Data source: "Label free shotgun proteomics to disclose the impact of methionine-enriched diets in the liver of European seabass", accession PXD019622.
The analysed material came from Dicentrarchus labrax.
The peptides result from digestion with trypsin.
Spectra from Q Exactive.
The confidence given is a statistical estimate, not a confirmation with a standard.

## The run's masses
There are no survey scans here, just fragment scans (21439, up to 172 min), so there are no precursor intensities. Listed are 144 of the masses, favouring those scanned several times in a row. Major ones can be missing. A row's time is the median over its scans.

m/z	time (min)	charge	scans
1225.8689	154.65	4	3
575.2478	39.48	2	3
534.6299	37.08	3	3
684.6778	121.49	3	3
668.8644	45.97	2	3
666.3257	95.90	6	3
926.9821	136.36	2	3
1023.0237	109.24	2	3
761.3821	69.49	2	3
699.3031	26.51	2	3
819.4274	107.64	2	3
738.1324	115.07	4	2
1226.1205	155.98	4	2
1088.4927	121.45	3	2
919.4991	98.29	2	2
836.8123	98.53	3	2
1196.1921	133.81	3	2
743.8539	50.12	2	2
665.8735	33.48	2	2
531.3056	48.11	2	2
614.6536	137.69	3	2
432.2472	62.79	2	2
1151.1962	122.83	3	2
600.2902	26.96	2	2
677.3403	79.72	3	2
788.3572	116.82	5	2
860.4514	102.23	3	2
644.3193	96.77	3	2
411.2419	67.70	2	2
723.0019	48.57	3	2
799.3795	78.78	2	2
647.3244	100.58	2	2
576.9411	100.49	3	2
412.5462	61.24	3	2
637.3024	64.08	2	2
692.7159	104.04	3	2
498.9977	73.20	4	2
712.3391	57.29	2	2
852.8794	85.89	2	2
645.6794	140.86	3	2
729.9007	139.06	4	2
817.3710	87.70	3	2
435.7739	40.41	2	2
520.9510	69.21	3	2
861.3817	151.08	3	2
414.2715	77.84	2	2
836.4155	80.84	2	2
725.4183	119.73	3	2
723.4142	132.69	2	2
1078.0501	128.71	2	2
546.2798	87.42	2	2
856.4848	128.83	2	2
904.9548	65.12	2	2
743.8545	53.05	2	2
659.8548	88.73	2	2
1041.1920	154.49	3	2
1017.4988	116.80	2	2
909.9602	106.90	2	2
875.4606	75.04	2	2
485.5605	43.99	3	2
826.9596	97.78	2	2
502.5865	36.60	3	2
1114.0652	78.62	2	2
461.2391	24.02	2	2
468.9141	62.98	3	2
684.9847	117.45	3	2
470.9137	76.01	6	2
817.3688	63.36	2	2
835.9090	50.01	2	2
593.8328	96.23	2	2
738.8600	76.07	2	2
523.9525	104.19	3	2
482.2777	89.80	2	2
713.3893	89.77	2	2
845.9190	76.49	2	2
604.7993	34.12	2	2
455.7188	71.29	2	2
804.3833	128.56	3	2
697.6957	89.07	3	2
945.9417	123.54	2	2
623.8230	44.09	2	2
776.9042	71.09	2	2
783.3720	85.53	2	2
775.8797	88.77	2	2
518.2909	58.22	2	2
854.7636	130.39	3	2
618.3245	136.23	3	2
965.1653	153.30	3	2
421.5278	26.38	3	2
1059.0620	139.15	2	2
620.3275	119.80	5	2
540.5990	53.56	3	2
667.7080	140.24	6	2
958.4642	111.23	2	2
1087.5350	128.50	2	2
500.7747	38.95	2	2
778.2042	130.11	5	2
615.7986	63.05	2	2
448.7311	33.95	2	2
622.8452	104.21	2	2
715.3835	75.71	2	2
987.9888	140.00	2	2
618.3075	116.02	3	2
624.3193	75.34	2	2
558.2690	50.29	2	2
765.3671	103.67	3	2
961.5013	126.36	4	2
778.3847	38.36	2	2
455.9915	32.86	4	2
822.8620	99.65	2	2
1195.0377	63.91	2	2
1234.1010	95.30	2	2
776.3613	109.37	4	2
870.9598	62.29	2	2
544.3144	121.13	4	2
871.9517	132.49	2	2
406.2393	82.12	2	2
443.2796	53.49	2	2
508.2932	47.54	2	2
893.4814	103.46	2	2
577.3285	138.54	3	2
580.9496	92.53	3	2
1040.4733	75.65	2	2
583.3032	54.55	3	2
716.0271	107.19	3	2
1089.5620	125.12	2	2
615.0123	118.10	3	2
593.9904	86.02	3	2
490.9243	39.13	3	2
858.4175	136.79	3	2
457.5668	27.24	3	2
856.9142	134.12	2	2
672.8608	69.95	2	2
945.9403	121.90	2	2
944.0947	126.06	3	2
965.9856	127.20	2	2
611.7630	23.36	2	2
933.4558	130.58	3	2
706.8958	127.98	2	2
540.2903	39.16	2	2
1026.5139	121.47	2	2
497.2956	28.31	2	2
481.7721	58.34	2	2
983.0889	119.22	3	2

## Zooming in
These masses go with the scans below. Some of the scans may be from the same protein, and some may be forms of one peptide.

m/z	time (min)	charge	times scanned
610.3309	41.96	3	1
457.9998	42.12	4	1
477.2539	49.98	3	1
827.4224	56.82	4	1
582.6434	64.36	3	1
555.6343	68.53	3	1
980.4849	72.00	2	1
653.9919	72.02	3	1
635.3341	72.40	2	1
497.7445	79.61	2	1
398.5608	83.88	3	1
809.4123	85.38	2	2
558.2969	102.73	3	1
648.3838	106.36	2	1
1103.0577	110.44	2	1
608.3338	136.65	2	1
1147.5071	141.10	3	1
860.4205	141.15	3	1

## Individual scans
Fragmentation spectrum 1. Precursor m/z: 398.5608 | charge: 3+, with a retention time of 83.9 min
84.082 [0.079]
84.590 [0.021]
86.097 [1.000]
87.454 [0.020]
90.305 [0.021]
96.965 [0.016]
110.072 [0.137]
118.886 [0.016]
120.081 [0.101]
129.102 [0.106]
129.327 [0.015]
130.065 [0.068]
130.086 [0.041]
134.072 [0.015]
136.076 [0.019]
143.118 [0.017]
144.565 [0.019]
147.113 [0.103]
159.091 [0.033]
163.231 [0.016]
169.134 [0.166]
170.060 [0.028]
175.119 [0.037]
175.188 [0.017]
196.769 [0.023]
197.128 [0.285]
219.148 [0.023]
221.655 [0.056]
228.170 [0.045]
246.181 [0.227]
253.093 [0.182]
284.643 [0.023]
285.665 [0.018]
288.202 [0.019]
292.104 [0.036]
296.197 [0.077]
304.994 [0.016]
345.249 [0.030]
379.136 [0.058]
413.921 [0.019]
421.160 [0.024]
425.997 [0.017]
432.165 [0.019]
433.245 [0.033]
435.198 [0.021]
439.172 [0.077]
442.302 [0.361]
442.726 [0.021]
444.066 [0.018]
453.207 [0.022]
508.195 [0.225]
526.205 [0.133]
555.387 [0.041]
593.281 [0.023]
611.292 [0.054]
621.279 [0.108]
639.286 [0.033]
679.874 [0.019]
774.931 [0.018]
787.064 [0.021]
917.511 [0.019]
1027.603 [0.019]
Peak assignments: 84.082 = immonium K-NH3, 86.097 = immonium L/I, 110.072 = immonium H, 129.102 = y1-H2O, 130.086 = y1-NH3, 147.113 = y1, 159.091 = immonium W, 169.134 = int. PV-CO, 197.128 = int. PV, 221.655 = y4++, 228.170 = y2-H2O, 246.181 = y2, 253.093 = b2, 296.197 = int. PVV, 345.249 = y3, 421.160 = b3-H2O, 439.172 = b3, 442.302 = y4, 508.195 = b4-H2O, 526.205 = b4, 555.387 = y5, 611.292 = a5, 621.279 = b5-H2O, 639.286 = b5
Top candidate: HDWSIIPVVK
Confidence: 99%
From: Multifunctional protein CAD (cad, A0A8C4HKD8)

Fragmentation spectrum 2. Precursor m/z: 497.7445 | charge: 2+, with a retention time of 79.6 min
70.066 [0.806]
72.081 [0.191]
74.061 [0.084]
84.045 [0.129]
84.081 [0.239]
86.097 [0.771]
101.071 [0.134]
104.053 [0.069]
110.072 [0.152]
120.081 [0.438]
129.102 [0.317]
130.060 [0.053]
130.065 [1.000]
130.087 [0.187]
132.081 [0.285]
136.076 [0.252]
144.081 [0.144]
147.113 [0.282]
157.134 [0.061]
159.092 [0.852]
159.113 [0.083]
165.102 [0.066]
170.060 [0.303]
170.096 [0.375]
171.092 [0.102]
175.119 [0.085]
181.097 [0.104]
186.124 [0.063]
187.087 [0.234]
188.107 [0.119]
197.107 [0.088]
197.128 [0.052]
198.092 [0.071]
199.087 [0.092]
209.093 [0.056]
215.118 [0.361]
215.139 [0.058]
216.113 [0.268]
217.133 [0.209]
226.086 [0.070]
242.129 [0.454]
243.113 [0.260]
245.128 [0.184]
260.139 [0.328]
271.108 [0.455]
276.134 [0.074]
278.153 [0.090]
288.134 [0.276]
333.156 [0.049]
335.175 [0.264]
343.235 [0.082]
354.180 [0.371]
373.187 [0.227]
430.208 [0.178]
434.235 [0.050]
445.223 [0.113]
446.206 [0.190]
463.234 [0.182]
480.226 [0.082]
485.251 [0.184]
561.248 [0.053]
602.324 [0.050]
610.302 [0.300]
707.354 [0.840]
Peak assignments: 70.066 = immonium P, 74.061 = immonium T, 84.045 = immonium Q-NH3, 84.081 = immonium K-NH3, 101.071 = immonium Q, 104.053 = immonium M, 120.081 = immonium F, 129.102 = y1-H2O, 130.087 = y1-NH3, 147.113 = y1, 159.092 = immonium W, 260.139 = a2, 278.153 = y2, 288.134 = b2, 333.156 = int. FQG, 335.175 = y3, 354.180 = y6++, 373.187 = int. PFQ, 430.208 = int. PFQG, 445.223 = y4-H2O, 446.206 = y4-NH3, 463.234 = y4, 561.248 = int. PFQGM, 610.302 = y5, 707.354 = y6
Top candidate: WTPFQGMK
Confidence: 99%
From: Multifunctional protein CAD (cad, A0A8C4HKD8)

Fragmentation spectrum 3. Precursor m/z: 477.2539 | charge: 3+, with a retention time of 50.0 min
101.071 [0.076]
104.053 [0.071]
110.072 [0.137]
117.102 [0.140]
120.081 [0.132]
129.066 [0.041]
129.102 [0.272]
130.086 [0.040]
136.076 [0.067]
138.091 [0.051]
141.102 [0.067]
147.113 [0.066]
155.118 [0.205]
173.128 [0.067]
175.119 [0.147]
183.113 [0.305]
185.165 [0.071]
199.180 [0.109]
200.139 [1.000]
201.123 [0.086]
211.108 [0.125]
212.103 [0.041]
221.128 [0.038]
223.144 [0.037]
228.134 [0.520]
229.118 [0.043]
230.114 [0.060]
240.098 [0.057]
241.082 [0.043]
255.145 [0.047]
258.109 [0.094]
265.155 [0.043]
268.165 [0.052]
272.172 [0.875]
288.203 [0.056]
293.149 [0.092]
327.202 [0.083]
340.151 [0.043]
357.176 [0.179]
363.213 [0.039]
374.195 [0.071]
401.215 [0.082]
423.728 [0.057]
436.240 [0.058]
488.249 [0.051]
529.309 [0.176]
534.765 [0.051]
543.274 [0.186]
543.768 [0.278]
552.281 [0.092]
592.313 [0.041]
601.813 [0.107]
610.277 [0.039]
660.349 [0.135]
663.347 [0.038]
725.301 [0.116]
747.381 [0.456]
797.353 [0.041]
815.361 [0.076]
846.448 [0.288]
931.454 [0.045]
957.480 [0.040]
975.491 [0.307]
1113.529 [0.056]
Peak assignments: 101.071 = immonium Q, 104.053 = immonium M, 175.119 = y1, 200.139 = a2, 201.123 = int. EV-CO, 211.108 = b2-NH3, 228.134 = b2, 229.118 = int. EV, 230.114 = int. QE-CO, 240.098 = int. QE-H2O, 255.145 = y2-NH3, 258.109 = int. QE, 265.155 = y4++, 272.172 = y2, 327.202 = b3, 357.176 = int. VQE, 374.195 = y6++, 401.215 = y3, 423.728 = y7++, 488.249 = y8++, 529.309 = y4, 543.274 = y9-H2O++, 543.768 = y9-NH3++, 552.281 = y9++, 601.813 = y10++, 660.349 = y5, 747.381 = y6, 846.448 = y7, 957.480 = y8-H2O, 975.491 = y8
Top candidate: NLVQEVSMKEPR
Confidence: 99%
From: Multifunctional protein CAD (cad, A0A8C4HKD8)

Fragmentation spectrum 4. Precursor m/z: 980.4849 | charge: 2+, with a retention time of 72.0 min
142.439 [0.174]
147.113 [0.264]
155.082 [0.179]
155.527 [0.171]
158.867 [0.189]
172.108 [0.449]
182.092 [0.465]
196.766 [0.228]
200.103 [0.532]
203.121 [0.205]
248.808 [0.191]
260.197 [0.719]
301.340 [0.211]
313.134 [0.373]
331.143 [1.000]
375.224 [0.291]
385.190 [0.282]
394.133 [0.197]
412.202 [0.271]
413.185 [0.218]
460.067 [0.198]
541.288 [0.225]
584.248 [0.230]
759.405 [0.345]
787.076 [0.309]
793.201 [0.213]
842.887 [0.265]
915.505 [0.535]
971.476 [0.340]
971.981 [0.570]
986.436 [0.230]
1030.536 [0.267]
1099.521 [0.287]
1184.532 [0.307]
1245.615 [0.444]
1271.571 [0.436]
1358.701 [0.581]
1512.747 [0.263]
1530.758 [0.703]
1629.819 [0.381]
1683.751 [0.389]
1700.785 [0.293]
Peak assignments: 147.113 = y1, 155.082 = int. PG, 172.108 = a2, 182.092 = b2-H2O, 200.103 = b2, 260.197 = y2, 313.134 = b3-H2O, 331.143 = b3, 375.224 = y3, 385.190 = int. PGMV, 412.202 = b4-H2O, 413.185 = b4-NH3, 584.248 = b6-H2O, 759.405 = y7, 915.505 = y8, 971.476 = precursor-H2O++, 971.981 = precursor-NH3++, 1030.536 = y9, 1184.532 = b11-NH3, 1245.615 = y11, 1358.701 = y12, 1512.747 = y14-H2O, 1530.758 = y14, 1629.819 = y15, 1683.751 = b16-NH3, 1700.785 = b16
Top candidate: QAMVGDINTDRPGMVDLK
Confidence: 99%
From: Acyl-CoA binding domain containing 7 (A0A8C4I8X7)

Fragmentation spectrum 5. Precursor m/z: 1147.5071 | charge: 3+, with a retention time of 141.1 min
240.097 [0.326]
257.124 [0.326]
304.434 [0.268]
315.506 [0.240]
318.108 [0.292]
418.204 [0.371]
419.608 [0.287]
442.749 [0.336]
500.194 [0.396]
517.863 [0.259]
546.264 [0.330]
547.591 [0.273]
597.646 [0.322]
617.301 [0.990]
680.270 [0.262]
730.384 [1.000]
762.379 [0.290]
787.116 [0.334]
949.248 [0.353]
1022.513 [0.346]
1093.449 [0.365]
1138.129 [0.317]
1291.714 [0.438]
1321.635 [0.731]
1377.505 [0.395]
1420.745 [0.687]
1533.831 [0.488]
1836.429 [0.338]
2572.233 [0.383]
Peak assignments: nothing assigned
Top candidate: unknown

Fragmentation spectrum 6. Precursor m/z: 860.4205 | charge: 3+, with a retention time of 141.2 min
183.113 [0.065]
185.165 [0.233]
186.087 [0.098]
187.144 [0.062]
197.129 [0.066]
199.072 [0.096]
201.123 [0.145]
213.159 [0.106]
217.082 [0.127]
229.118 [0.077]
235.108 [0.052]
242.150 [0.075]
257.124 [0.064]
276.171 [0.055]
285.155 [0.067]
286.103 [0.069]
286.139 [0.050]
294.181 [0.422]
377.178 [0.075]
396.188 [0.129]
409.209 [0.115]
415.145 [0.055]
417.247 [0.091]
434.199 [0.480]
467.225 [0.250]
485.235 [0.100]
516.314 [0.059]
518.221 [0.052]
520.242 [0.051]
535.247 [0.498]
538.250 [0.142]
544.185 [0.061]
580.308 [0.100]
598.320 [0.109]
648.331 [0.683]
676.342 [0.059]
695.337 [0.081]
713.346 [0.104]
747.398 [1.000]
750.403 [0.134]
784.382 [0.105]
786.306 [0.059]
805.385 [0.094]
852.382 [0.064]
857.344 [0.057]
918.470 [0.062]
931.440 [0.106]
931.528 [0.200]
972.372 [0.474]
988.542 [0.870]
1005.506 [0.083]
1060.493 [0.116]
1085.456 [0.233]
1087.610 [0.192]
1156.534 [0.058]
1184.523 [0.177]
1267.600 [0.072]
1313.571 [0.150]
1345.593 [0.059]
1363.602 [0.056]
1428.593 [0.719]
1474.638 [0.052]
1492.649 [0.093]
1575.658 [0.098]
Peak assignments: 185.165 = int. IV-CO, 186.087 = int. GQ, 199.072 = int. TD-H2O, 201.123 = a2, 213.159 = int. IV, 217.082 = int. TD, 229.118 = b2, 242.150 = int. GAI, 257.124 = int. GQA, 285.155 = int. VGQ, 286.139 = b3, 377.178 = y3, 396.188 = b4-H2O, 434.199 = y4, 467.225 = b5-H2O, 485.235 = b5, 518.221 = y5-NH3, 535.247 = y5, 580.308 = b6-H2O, 598.320 = b6, 648.331 = y6, 695.337 = b7-H2O, 713.346 = b7, 747.398 = y7, 784.382 = b8, 931.528 = y9, 988.542 = y10, 1060.493 = b10, 1087.610 = y11, 1345.593 = b13-H2O, 1363.602 = b13, 1474.638 = b14-H2O, 1492.649 = b14
Top candidate: EVGQALDAFETDSEVGAIVITGSDR
Confidence: 99%
From: Enoyl-CoA hydratase, mitochondrial (echs1, A0A8C4DBT5)

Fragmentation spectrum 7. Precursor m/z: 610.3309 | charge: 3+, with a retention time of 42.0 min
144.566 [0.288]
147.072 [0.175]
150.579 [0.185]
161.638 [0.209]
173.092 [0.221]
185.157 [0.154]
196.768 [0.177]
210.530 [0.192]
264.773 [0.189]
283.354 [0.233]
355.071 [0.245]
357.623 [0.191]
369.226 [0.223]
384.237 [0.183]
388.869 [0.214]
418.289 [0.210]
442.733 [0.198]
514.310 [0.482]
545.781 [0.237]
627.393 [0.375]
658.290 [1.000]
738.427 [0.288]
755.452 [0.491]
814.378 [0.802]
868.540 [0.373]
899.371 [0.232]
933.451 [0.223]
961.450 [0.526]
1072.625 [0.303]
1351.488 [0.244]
Peak assignments: 384.237 = int. LNR, 514.310 = y4, 627.393 = y5, 658.290 = b6, 738.427 = y6-NH3, 755.452 = y6, 814.378 = b8, 868.540 = y7, 933.451 = a9, 961.450 = b9, 1072.625 = y9
Top candidate: RGDQSNVGFIQLNRPK
Confidence: 90%
From: Enoyl-CoA hydratase, mitochondrial (echs1, A0A8C4DBT5)

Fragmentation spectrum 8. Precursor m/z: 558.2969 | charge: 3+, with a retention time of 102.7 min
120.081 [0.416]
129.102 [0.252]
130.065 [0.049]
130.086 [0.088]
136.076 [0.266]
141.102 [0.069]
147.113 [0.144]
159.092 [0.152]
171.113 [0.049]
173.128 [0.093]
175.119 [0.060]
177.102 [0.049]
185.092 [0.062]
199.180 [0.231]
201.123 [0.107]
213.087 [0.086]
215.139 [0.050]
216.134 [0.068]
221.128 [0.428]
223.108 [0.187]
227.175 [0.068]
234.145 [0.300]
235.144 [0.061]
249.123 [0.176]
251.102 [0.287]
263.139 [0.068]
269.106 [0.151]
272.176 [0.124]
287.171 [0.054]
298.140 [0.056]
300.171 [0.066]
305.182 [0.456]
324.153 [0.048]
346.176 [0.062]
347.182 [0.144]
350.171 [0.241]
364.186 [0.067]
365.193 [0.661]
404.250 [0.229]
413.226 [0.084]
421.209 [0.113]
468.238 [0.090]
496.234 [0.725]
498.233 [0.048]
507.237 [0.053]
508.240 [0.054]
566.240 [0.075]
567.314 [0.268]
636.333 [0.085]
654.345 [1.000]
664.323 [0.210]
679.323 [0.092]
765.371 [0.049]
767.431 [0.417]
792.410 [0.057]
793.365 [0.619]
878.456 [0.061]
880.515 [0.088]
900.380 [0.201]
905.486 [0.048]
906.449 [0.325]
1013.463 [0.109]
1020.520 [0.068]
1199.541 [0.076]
Peak assignments: 129.102 = y1-H2O, 130.086 = y1-NH3, 136.076 = immonium Y, 147.113 = y1, 171.113 = int. VA, 173.128 = int. IS-CO, 199.180 = int. II-CO, 201.123 = int. IS, 216.134 = y2-H2O, 223.108 = int. SY-CO, 227.175 = int. II, 234.145 = y2, 235.144 = int. YV-CO, 251.102 = int. SY, 263.139 = int. YV, 269.106 = int. HM, 287.171 = y3-H2O, 298.140 = int. PAE, 305.182 = y3, 324.153 = b6-NH3++, 346.176 = int. ISY-H2O, 347.182 = b3-H2O, 350.171 = int. SYV, 364.186 = int. ISY, 365.193 = b3, 404.250 = y4, 421.209 = int. SYVA, 468.238 = a4, 496.234 = b4, 567.314 = y5, 636.333 = y6-H2O, 654.345 = y6, 664.323 = b6, 765.371 = a7, 767.431 = y7, 793.365 = b7, 878.456 = a8, 880.515 = y8, 906.449 = b8
Top candidate: NLHMPAEIISYVASK
Confidence: 99%
From: Multifunctional protein CAD (cad, A0A8C4HKD8)
Probably co-isolated: TFLIWINEEDHTR (3+), giving 175.119 = y1, 249.123 = b2, 413.226 = y3, 900.380 = y7, 1013.463 = y8, 1199.541 = y9

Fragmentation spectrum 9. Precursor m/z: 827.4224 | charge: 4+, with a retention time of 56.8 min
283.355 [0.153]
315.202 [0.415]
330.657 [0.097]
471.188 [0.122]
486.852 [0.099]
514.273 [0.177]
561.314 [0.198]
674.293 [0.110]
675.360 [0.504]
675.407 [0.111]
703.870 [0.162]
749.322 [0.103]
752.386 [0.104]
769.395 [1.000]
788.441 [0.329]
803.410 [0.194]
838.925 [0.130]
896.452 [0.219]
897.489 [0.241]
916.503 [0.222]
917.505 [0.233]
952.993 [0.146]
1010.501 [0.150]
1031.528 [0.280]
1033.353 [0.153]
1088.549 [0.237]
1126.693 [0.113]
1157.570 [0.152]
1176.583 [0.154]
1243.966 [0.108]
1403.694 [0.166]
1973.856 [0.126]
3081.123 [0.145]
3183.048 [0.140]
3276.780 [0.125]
Peak assignments: 514.273 = y5, 561.314 = b4, 675.360 = b5, 769.395 = y8, 788.441 = b6, 803.410 = y16++, 838.925 = y17++, 897.489 = y9, 916.503 = b7, 917.505 = b7 isotope, 1031.528 = b8, 1088.549 = b9, 1157.570 = b10-H2O, 1403.694 = b12
Top candidate: RIYQNIQDGSLDLNAAESGVQHKPSAPQGGR
Confidence: 90%
From: Ras-related protein Rab-14 (LOC127360064, A0A8P4KE37)

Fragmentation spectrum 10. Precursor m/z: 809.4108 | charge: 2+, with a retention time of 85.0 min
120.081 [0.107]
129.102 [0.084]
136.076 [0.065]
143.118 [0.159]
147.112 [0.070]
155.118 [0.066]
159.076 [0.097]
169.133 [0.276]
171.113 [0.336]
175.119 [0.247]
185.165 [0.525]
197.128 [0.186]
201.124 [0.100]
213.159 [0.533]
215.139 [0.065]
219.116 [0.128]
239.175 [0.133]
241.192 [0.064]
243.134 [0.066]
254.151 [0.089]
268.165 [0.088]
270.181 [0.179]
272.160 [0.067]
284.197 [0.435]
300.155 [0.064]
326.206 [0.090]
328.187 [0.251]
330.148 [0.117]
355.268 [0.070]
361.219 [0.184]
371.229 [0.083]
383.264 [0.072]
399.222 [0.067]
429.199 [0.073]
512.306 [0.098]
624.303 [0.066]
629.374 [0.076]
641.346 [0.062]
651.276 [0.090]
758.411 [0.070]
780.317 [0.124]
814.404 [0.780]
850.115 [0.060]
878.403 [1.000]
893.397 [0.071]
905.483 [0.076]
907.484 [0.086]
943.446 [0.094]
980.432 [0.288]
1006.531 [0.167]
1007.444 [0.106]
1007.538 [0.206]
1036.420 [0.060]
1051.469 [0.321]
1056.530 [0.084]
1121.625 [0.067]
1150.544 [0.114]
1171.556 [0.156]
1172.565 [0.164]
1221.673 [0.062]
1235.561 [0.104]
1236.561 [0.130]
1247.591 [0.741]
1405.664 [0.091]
Peak assignments: 175.119 = y1, 185.165 = a2, 213.159 = b2, 254.151 = int. LGT-H2O, 268.165 = int. PVA, 270.181 = b3, 272.160 = int. LGT, 371.229 = b4, 624.303 = y11++, 651.276 = y5, 780.317 = y6, 893.397 = y7, 980.432 = y8, 1051.469 = y9, 1150.544 = y10, 1247.591 = y11, 1405.664 = y13
Top candidate: VLGTPVASIEMTEDR
Confidence: 99%
From: Multifunctional protein CAD (cad, A0A8C4HKD8)

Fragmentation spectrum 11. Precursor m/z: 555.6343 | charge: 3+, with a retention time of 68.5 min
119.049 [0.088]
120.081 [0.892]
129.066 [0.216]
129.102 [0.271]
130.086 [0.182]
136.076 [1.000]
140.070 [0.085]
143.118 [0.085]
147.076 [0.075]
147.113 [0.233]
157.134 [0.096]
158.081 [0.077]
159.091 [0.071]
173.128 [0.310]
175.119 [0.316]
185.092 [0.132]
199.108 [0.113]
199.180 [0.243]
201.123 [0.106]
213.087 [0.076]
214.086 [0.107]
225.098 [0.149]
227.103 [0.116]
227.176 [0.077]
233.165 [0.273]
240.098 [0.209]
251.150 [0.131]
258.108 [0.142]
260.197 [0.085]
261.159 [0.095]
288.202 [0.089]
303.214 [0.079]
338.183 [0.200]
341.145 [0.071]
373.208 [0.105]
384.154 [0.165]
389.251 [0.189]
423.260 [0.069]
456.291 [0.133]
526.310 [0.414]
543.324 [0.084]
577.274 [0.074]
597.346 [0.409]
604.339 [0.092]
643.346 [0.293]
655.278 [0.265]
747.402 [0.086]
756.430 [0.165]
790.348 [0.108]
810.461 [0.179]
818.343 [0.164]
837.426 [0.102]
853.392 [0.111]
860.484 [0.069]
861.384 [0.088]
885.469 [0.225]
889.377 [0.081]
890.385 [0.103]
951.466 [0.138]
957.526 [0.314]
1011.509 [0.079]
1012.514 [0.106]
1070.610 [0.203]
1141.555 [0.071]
Peak assignments: 120.081 = immonium F, 175.119 = y1, 240.098 = b2-H2O, 258.108 = b2, 288.202 = y2, 338.183 = int. ISH, 389.251 = y3, 526.310 = y4, 577.274 = b5-H2O, 597.346 = y5, 604.339 = y10++, 810.461 = y7, 837.426 = b7-H2O, 951.466 = b8-H2O, 957.526 = y8, 1070.610 = y9
Top candidate: EQISHLFNVAHTLR
Confidence: 99%
From: Multifunctional protein CAD (cad, A0A8C4HKD8)

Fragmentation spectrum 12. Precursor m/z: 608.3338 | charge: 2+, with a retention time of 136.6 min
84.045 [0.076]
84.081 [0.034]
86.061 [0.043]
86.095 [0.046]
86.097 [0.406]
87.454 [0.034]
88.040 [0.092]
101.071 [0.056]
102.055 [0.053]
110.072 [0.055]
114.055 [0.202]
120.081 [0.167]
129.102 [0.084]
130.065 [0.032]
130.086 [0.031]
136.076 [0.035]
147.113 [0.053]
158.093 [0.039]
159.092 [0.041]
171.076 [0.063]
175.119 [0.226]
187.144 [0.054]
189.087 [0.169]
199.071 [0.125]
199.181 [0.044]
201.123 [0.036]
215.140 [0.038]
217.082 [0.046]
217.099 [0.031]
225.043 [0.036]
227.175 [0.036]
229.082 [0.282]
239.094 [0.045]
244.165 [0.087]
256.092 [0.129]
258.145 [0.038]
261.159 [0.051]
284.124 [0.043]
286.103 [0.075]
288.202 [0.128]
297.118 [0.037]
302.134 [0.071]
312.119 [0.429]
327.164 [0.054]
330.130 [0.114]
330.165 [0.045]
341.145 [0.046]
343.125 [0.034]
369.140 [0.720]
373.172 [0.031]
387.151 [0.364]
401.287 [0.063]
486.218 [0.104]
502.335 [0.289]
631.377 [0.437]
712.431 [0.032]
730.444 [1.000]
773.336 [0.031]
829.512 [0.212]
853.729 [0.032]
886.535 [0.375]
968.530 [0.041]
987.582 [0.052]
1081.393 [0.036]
Peak assignments: 84.045 = immonium E-H2O, 86.061 = a1, 86.097 = immonium L/I, 88.040 = immonium D, 102.055 = immonium E, 114.055 = b1, 158.093 = y1-NH3, 175.119 = y1, 187.144 = int. TL-CO, 189.087 = int. DT-CO, 199.071 = int. DT-H2O, 199.181 = int. LL-CO, 215.140 = int. TL, 217.082 = int. DT, 227.175 = int. LL, 229.082 = b2, 258.145 = int. TGV, 288.202 = y2, 302.134 = a3, 312.119 = b3-H2O, 330.130 = b3, 330.165 = int. VET, 369.140 = b4-H2O, 373.172 = int. DTGV, 387.151 = b4, 401.287 = y3, 486.218 = b5, 502.335 = y4, 631.377 = y5, 712.431 = y6-H2O, 730.444 = y6, 829.512 = y7, 886.535 = y8, 987.582 = y9
Top candidate: [Acetyl]-ADTGVVETLLR
Confidence: 99%
From: Phenylalanine--tRNA ligase alpha subunit (farsa, A0A8C4HAG0)

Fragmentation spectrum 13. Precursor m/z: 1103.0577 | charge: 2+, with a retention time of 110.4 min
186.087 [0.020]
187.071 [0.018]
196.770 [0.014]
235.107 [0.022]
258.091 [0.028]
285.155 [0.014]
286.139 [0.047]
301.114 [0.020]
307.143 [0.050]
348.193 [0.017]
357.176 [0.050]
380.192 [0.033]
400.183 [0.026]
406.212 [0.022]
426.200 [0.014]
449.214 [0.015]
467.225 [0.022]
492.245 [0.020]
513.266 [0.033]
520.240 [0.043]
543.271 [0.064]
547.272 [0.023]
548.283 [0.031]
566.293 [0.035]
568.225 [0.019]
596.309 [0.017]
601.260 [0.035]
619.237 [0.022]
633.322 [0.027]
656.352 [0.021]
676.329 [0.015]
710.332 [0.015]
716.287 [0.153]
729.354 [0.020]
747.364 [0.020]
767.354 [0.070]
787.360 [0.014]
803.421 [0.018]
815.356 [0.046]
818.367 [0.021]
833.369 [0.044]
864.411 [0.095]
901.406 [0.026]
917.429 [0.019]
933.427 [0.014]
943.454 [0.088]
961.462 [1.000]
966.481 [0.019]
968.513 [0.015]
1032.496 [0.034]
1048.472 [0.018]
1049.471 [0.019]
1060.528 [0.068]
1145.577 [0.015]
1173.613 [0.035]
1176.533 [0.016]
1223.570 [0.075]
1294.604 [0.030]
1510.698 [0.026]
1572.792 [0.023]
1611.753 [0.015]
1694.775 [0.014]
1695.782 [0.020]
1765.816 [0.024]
Peak assignments: 186.087 = int. GQ, 187.071 = b2, 235.107 = int. AY, 285.155 = int. GQV, 286.139 = b3, 301.114 = int. DGQ, 348.193 = int. AYI, 357.176 = b4, 400.183 = int. DGQV, 492.245 = a5, 520.240 = b5, 547.272 = y5, 601.260 = int. PPGYGE, 619.237 = int. PGYGED, 633.322 = b6, 710.332 = y6, 767.354 = y7, 787.360 = b8-H2O, 864.411 = y8, 933.427 = b9, 943.454 = y9-H2O, 961.462 = y9, 1032.496 = b10, 1060.528 = y10, 1145.577 = b11, 1173.613 = y11, 1572.792 = y15
Top candidate: GEVAYIDGQVLVPPGYGEDVK
Confidence: 99%
From: Multifunctional protein CAD (cad, A0A8C4HKD8)

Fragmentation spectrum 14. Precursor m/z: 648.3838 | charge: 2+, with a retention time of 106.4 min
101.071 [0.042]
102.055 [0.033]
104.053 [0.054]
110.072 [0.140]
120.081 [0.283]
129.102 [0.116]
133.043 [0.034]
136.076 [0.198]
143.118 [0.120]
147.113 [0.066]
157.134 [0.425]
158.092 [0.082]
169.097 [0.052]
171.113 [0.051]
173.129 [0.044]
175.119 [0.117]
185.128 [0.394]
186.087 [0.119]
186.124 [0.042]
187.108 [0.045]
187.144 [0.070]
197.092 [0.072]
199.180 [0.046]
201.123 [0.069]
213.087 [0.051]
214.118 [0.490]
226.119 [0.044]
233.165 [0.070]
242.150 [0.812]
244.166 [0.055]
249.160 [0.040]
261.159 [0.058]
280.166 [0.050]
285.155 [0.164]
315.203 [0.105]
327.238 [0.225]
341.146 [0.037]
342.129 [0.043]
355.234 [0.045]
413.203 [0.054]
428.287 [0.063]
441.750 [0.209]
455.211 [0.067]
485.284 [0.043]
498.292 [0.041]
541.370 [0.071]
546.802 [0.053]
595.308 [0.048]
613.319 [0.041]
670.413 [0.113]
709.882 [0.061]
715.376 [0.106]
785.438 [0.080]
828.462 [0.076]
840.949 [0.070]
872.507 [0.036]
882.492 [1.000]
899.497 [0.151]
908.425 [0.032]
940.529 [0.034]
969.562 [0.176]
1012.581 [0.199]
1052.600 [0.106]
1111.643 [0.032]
Peak assignments: 129.102 = y1-H2O, 147.113 = y1, 186.124 = a2, 197.092 = b2-NH3, 214.118 = b2, 244.166 = y2, 485.284 = y9++, 872.507 = y8, 969.562 = y9, 1052.600 = b10
Top candidate: VNIPTVDISLPK
Confidence: 90%
From: Neuroblast differentiation-associated protein AHNAK (A0A8P4GMX4)
Probably co-isolated: NAVLAIYTIYR (2+), giving 175.119 = y1, 186.087 = b2, 285.155 = b3, 715.376 = y5, 828.462 = y6, 899.497 = y7, 1012.581 = y8, 1111.643 = y9

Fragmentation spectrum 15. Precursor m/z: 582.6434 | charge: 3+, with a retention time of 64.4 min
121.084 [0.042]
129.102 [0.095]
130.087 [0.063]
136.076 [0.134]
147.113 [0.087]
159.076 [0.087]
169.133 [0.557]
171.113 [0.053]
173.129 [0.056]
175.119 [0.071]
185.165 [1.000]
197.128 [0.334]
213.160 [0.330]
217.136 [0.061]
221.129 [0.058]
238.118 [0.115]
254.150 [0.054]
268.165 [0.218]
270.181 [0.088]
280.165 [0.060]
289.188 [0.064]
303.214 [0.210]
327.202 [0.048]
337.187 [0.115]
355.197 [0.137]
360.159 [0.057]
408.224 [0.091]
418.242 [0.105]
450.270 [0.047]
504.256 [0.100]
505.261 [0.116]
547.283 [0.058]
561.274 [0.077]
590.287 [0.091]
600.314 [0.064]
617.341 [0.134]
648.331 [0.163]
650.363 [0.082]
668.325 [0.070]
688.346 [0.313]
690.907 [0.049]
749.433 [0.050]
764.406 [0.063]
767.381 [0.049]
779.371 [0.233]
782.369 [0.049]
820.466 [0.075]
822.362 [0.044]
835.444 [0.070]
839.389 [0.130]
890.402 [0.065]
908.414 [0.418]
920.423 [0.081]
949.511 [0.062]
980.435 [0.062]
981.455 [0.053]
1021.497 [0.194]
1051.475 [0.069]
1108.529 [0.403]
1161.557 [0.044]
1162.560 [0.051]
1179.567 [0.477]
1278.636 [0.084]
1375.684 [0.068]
Against scan 10, the neutral mass is about 128.10 Da heavier. Recurring here: that scan's b2 and b3. Shifted by that mass: that scan's y1 to 303.214 (y2 here), y5 to 779.371 (y6 here), y6 to 908.414 (y7 here), y7 to 1021.497 (y8 here), y8 to 1108.529 (y9 here).
Peak assignments: 129.102 = y1-H2O, 130.087 = y1-NH3, 147.113 = y1, 159.076 = int. GT, 169.133 = int. PV-CO, 171.113 = int. LG, 185.165 = a2, 197.128 = int. PV, 213.160 = b2, 268.165 = int. PVA, 270.181 = b3, 303.214 = y2, 355.197 = int. GTPV, 418.242 = y3, 450.270 = b5-H2O, 547.283 = y4, 590.287 = y10++, 648.331 = y5, 688.346 = y12++, 767.381 = y14++, 779.371 = y6, 890.402 = y7-H2O, 908.414 = y7, 1021.497 = y8, 1108.529 = y9, 1161.557 = y10-H2O, 1162.560 = y10-H2O isotope, 1179.567 = y10, 1278.636 = y11, 1375.684 = y12
Top candidate: VLGTPVASIEMTEDRK
Confidence: 99%
From: Multifunctional protein CAD (cad, A0A8C4HKD8)
Probably co-isolated: KFNNLFAAGNYSEAAK (3+), giving 289.188 = y3, 504.256 = b4, 505.261 = y5, 617.341 = b5, 668.325 = y6, 764.406 = b6, 782.369 = y7, 835.444 = b7, 839.389 = y8

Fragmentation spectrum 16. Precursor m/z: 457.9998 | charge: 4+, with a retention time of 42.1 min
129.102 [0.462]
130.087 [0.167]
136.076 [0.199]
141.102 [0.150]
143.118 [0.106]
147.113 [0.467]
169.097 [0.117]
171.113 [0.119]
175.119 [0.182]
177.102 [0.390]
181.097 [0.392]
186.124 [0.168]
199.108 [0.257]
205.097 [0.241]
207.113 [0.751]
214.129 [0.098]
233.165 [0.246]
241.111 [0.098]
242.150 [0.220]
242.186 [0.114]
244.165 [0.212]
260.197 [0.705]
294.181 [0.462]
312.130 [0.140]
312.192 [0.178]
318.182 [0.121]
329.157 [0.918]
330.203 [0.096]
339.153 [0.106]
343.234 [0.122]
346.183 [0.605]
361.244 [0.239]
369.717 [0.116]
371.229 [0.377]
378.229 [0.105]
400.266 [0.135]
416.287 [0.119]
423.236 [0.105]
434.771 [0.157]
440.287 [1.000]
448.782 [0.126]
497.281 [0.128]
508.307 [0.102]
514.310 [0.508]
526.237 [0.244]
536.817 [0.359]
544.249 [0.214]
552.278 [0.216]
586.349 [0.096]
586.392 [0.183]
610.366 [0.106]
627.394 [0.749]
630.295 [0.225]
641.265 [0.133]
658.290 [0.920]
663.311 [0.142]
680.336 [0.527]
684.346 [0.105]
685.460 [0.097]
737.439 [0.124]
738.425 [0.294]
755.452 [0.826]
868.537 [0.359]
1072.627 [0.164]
The same neutral mass as scan 7, at another charge and at about the same time. Shared peaks include that scan's b6, y4, y5, y6, y7 and y9.
Peak assignments: 129.102 = y1-H2O, 130.087 = y1-NH3, 147.113 = y1, 177.102 = int. GF-CO, 205.097 = int. GF, 214.129 = b2, 242.150 = int. IQ, 244.165 = y2, 312.130 = b3-NH3, 318.182 = int. GFI, 329.157 = b3, 369.717 = y6-NH3++, 378.229 = y6++, 400.266 = y3, 434.771 = y7++, 497.281 = y4-NH3, 508.307 = y8++, 514.310 = y4, 526.237 = b5-H2O, 536.817 = y9++, 544.249 = b5, 586.349 = y10++, 610.366 = y5-NH3, 627.394 = y5, 630.295 = a6, 641.265 = b6-NH3, 658.290 = b6, 738.425 = y6-NH3, 755.452 = y6, 868.537 = y7, 1072.627 = y9
Top candidate: RGDQSNVGFIQLNRPK
Confidence: 99%
From: Enoyl-CoA hydratase, mitochondrial (echs1, A0A8C4DBT5)

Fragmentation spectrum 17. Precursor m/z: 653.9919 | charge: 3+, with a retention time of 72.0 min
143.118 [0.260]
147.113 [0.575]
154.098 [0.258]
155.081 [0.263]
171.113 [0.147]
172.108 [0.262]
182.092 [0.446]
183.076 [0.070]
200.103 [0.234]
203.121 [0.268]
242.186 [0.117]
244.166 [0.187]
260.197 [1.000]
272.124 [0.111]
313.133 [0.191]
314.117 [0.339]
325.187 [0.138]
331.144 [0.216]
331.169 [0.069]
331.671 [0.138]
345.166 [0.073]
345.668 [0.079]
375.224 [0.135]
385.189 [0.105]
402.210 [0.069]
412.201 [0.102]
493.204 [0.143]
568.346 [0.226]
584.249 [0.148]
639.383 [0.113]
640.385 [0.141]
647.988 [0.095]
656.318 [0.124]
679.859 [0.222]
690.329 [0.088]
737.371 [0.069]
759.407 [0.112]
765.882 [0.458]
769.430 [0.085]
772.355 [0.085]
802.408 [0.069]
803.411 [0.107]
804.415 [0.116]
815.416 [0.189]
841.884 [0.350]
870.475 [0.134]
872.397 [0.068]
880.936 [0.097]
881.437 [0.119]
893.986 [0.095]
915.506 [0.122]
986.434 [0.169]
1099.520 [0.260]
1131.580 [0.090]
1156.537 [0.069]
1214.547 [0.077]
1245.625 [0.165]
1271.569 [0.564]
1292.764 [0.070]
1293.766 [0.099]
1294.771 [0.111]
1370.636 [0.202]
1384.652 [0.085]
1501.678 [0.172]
The same neutral mass as scan 4, at another charge and at about the same time. Shared peaks include that scan's b2, b3, y1, y2, y3, y7, y8 and y11.
Peak assignments: 147.113 = y1, 155.081 = int. PG, 172.108 = a2, 182.092 = b2-H2O, 183.076 = b2-NH3, 200.103 = b2, 242.186 = y2-H2O, 260.197 = y2, 272.124 = int. VGD, 313.133 = b3-H2O, 314.117 = b3-NH3, 331.144 = b3, 375.224 = y3, 385.189 = int. PGMV, 412.201 = b4-H2O, 584.249 = b6-H2O, 647.988 = precursor-H2O+++, 679.859 = y12++, 737.371 = y13++, 759.407 = y7, 765.882 = y14++, 815.416 = y15++, 841.884 = b16-H2O++, 880.936 = y16++, 881.437 = y16++ isotope, 915.506 = y8, 1131.580 = y10, 1245.625 = y11
Top candidate: QAMVGDINTDRPGMVDLK
Confidence: 99%
From: Acyl-CoA binding domain containing 7 (A0A8C4I8X7)

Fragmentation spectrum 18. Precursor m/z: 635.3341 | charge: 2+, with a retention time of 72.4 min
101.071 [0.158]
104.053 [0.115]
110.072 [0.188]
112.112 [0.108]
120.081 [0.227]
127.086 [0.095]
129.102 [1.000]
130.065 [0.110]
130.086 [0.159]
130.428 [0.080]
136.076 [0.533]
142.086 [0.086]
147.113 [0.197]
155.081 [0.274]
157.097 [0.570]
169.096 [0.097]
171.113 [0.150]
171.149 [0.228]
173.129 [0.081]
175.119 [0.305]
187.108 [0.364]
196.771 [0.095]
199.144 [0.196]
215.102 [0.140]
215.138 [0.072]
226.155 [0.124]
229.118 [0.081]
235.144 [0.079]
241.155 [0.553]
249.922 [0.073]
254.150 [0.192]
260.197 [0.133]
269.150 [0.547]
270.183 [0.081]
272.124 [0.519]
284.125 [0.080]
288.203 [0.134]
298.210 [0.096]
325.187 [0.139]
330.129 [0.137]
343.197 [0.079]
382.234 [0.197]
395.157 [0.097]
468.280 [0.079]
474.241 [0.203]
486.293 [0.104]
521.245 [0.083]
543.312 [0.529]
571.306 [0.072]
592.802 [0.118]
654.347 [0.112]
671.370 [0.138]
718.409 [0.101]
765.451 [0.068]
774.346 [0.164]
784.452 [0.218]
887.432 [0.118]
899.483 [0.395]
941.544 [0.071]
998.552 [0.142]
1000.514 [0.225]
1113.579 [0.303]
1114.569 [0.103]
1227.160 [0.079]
Peak assignments: 101.071 = immonium Q, 129.102 = a2, 130.086 = y1-NH3, 147.113 = y1, 157.097 = b2, 260.197 = y2, 272.124 = b3, 284.125 = int. GPE, 330.129 = int. DVD, 468.280 = y4-H2O, 486.293 = y4, 543.312 = y5, 654.347 = y6-NH3, 671.370 = y6, 784.452 = y7, 899.483 = y8, 998.552 = y9, 1113.579 = y10
Top candidate: GVDVDIQGPELK
Confidence: 90%
From: Neuroblast differentiation-associated protein AHNAK (A0A8P4GMX4)

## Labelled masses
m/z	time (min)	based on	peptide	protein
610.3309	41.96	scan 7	RGDQSNVGFIQLNRPK	echs1
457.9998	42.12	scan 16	RGDQSNVGFIQLNRPK	echs1
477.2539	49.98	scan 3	NLVQEVSMKEPR	cad
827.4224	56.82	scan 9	RIYQNIQDGSLDLNAAESGVQHKPSAPQGGR	Ras-related protein Rab-14 (A0A8P4KE37)
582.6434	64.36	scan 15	VLGTPVASIEMTEDRK	cad
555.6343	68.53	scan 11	EQISHLFNVAHTLR	cad
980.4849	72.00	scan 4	QAMVGDINTDRPGMVDLK	Acyl-CoA binding domain containing 7 (A0A8C4I8X7)
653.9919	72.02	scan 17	QAMVGDINTDRPGMVDLK	Acyl-CoA binding domain containing 7 (A0A8C4I8X7)
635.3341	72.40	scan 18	GVDVDIQGPELK	Neuroblast differentiation-associated protein AHNAK (A0A8P4GMX4)
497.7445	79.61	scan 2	WTPFQGMK	cad
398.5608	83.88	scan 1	HDWSIIPVVK	cad
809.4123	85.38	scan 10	VLGTPVASIEMTEDR	cad
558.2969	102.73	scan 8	NLHMPAEIISYVASK	cad
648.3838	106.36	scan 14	VNIPTVDISLPK	Neuroblast differentiation-associated protein AHNAK (A0A8P4GMX4)
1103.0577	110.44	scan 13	GEVAYIDGQVLVPPGYGEDVK	cad
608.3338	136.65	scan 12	[Acetyl]-ADTGVVETLLR	farsa
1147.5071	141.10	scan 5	unknown	-
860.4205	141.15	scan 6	EVGQALDAFETDSEVGAIVITGSDR	echs1

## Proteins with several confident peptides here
- Scans 1, 2, 3, 8, 10, 11, 13 and 15: 8 peptides of Multifunctional protein CAD (cad, A0A8C4HKD8). These scans cover residues 166-177, 508-523, 902-911, 1783-1790, 1802-1822, 1951-1964 and 2124-2138 of its 2240 residues.
- Scans 6, 7 and 16: 2 peptides of Enoyl-CoA hydratase, mitochondrial (echs1, A0A8C4DBT5). These scans cover residues 67-82 and 94-118 of its 316 residues.
- Scans 14 and 18: 2 peptides of Neuroblast differentiation-associated protein AHNAK (A0A8P4GMX4). These scans cover residues 91-102 and 197-208 of its 1717 residues.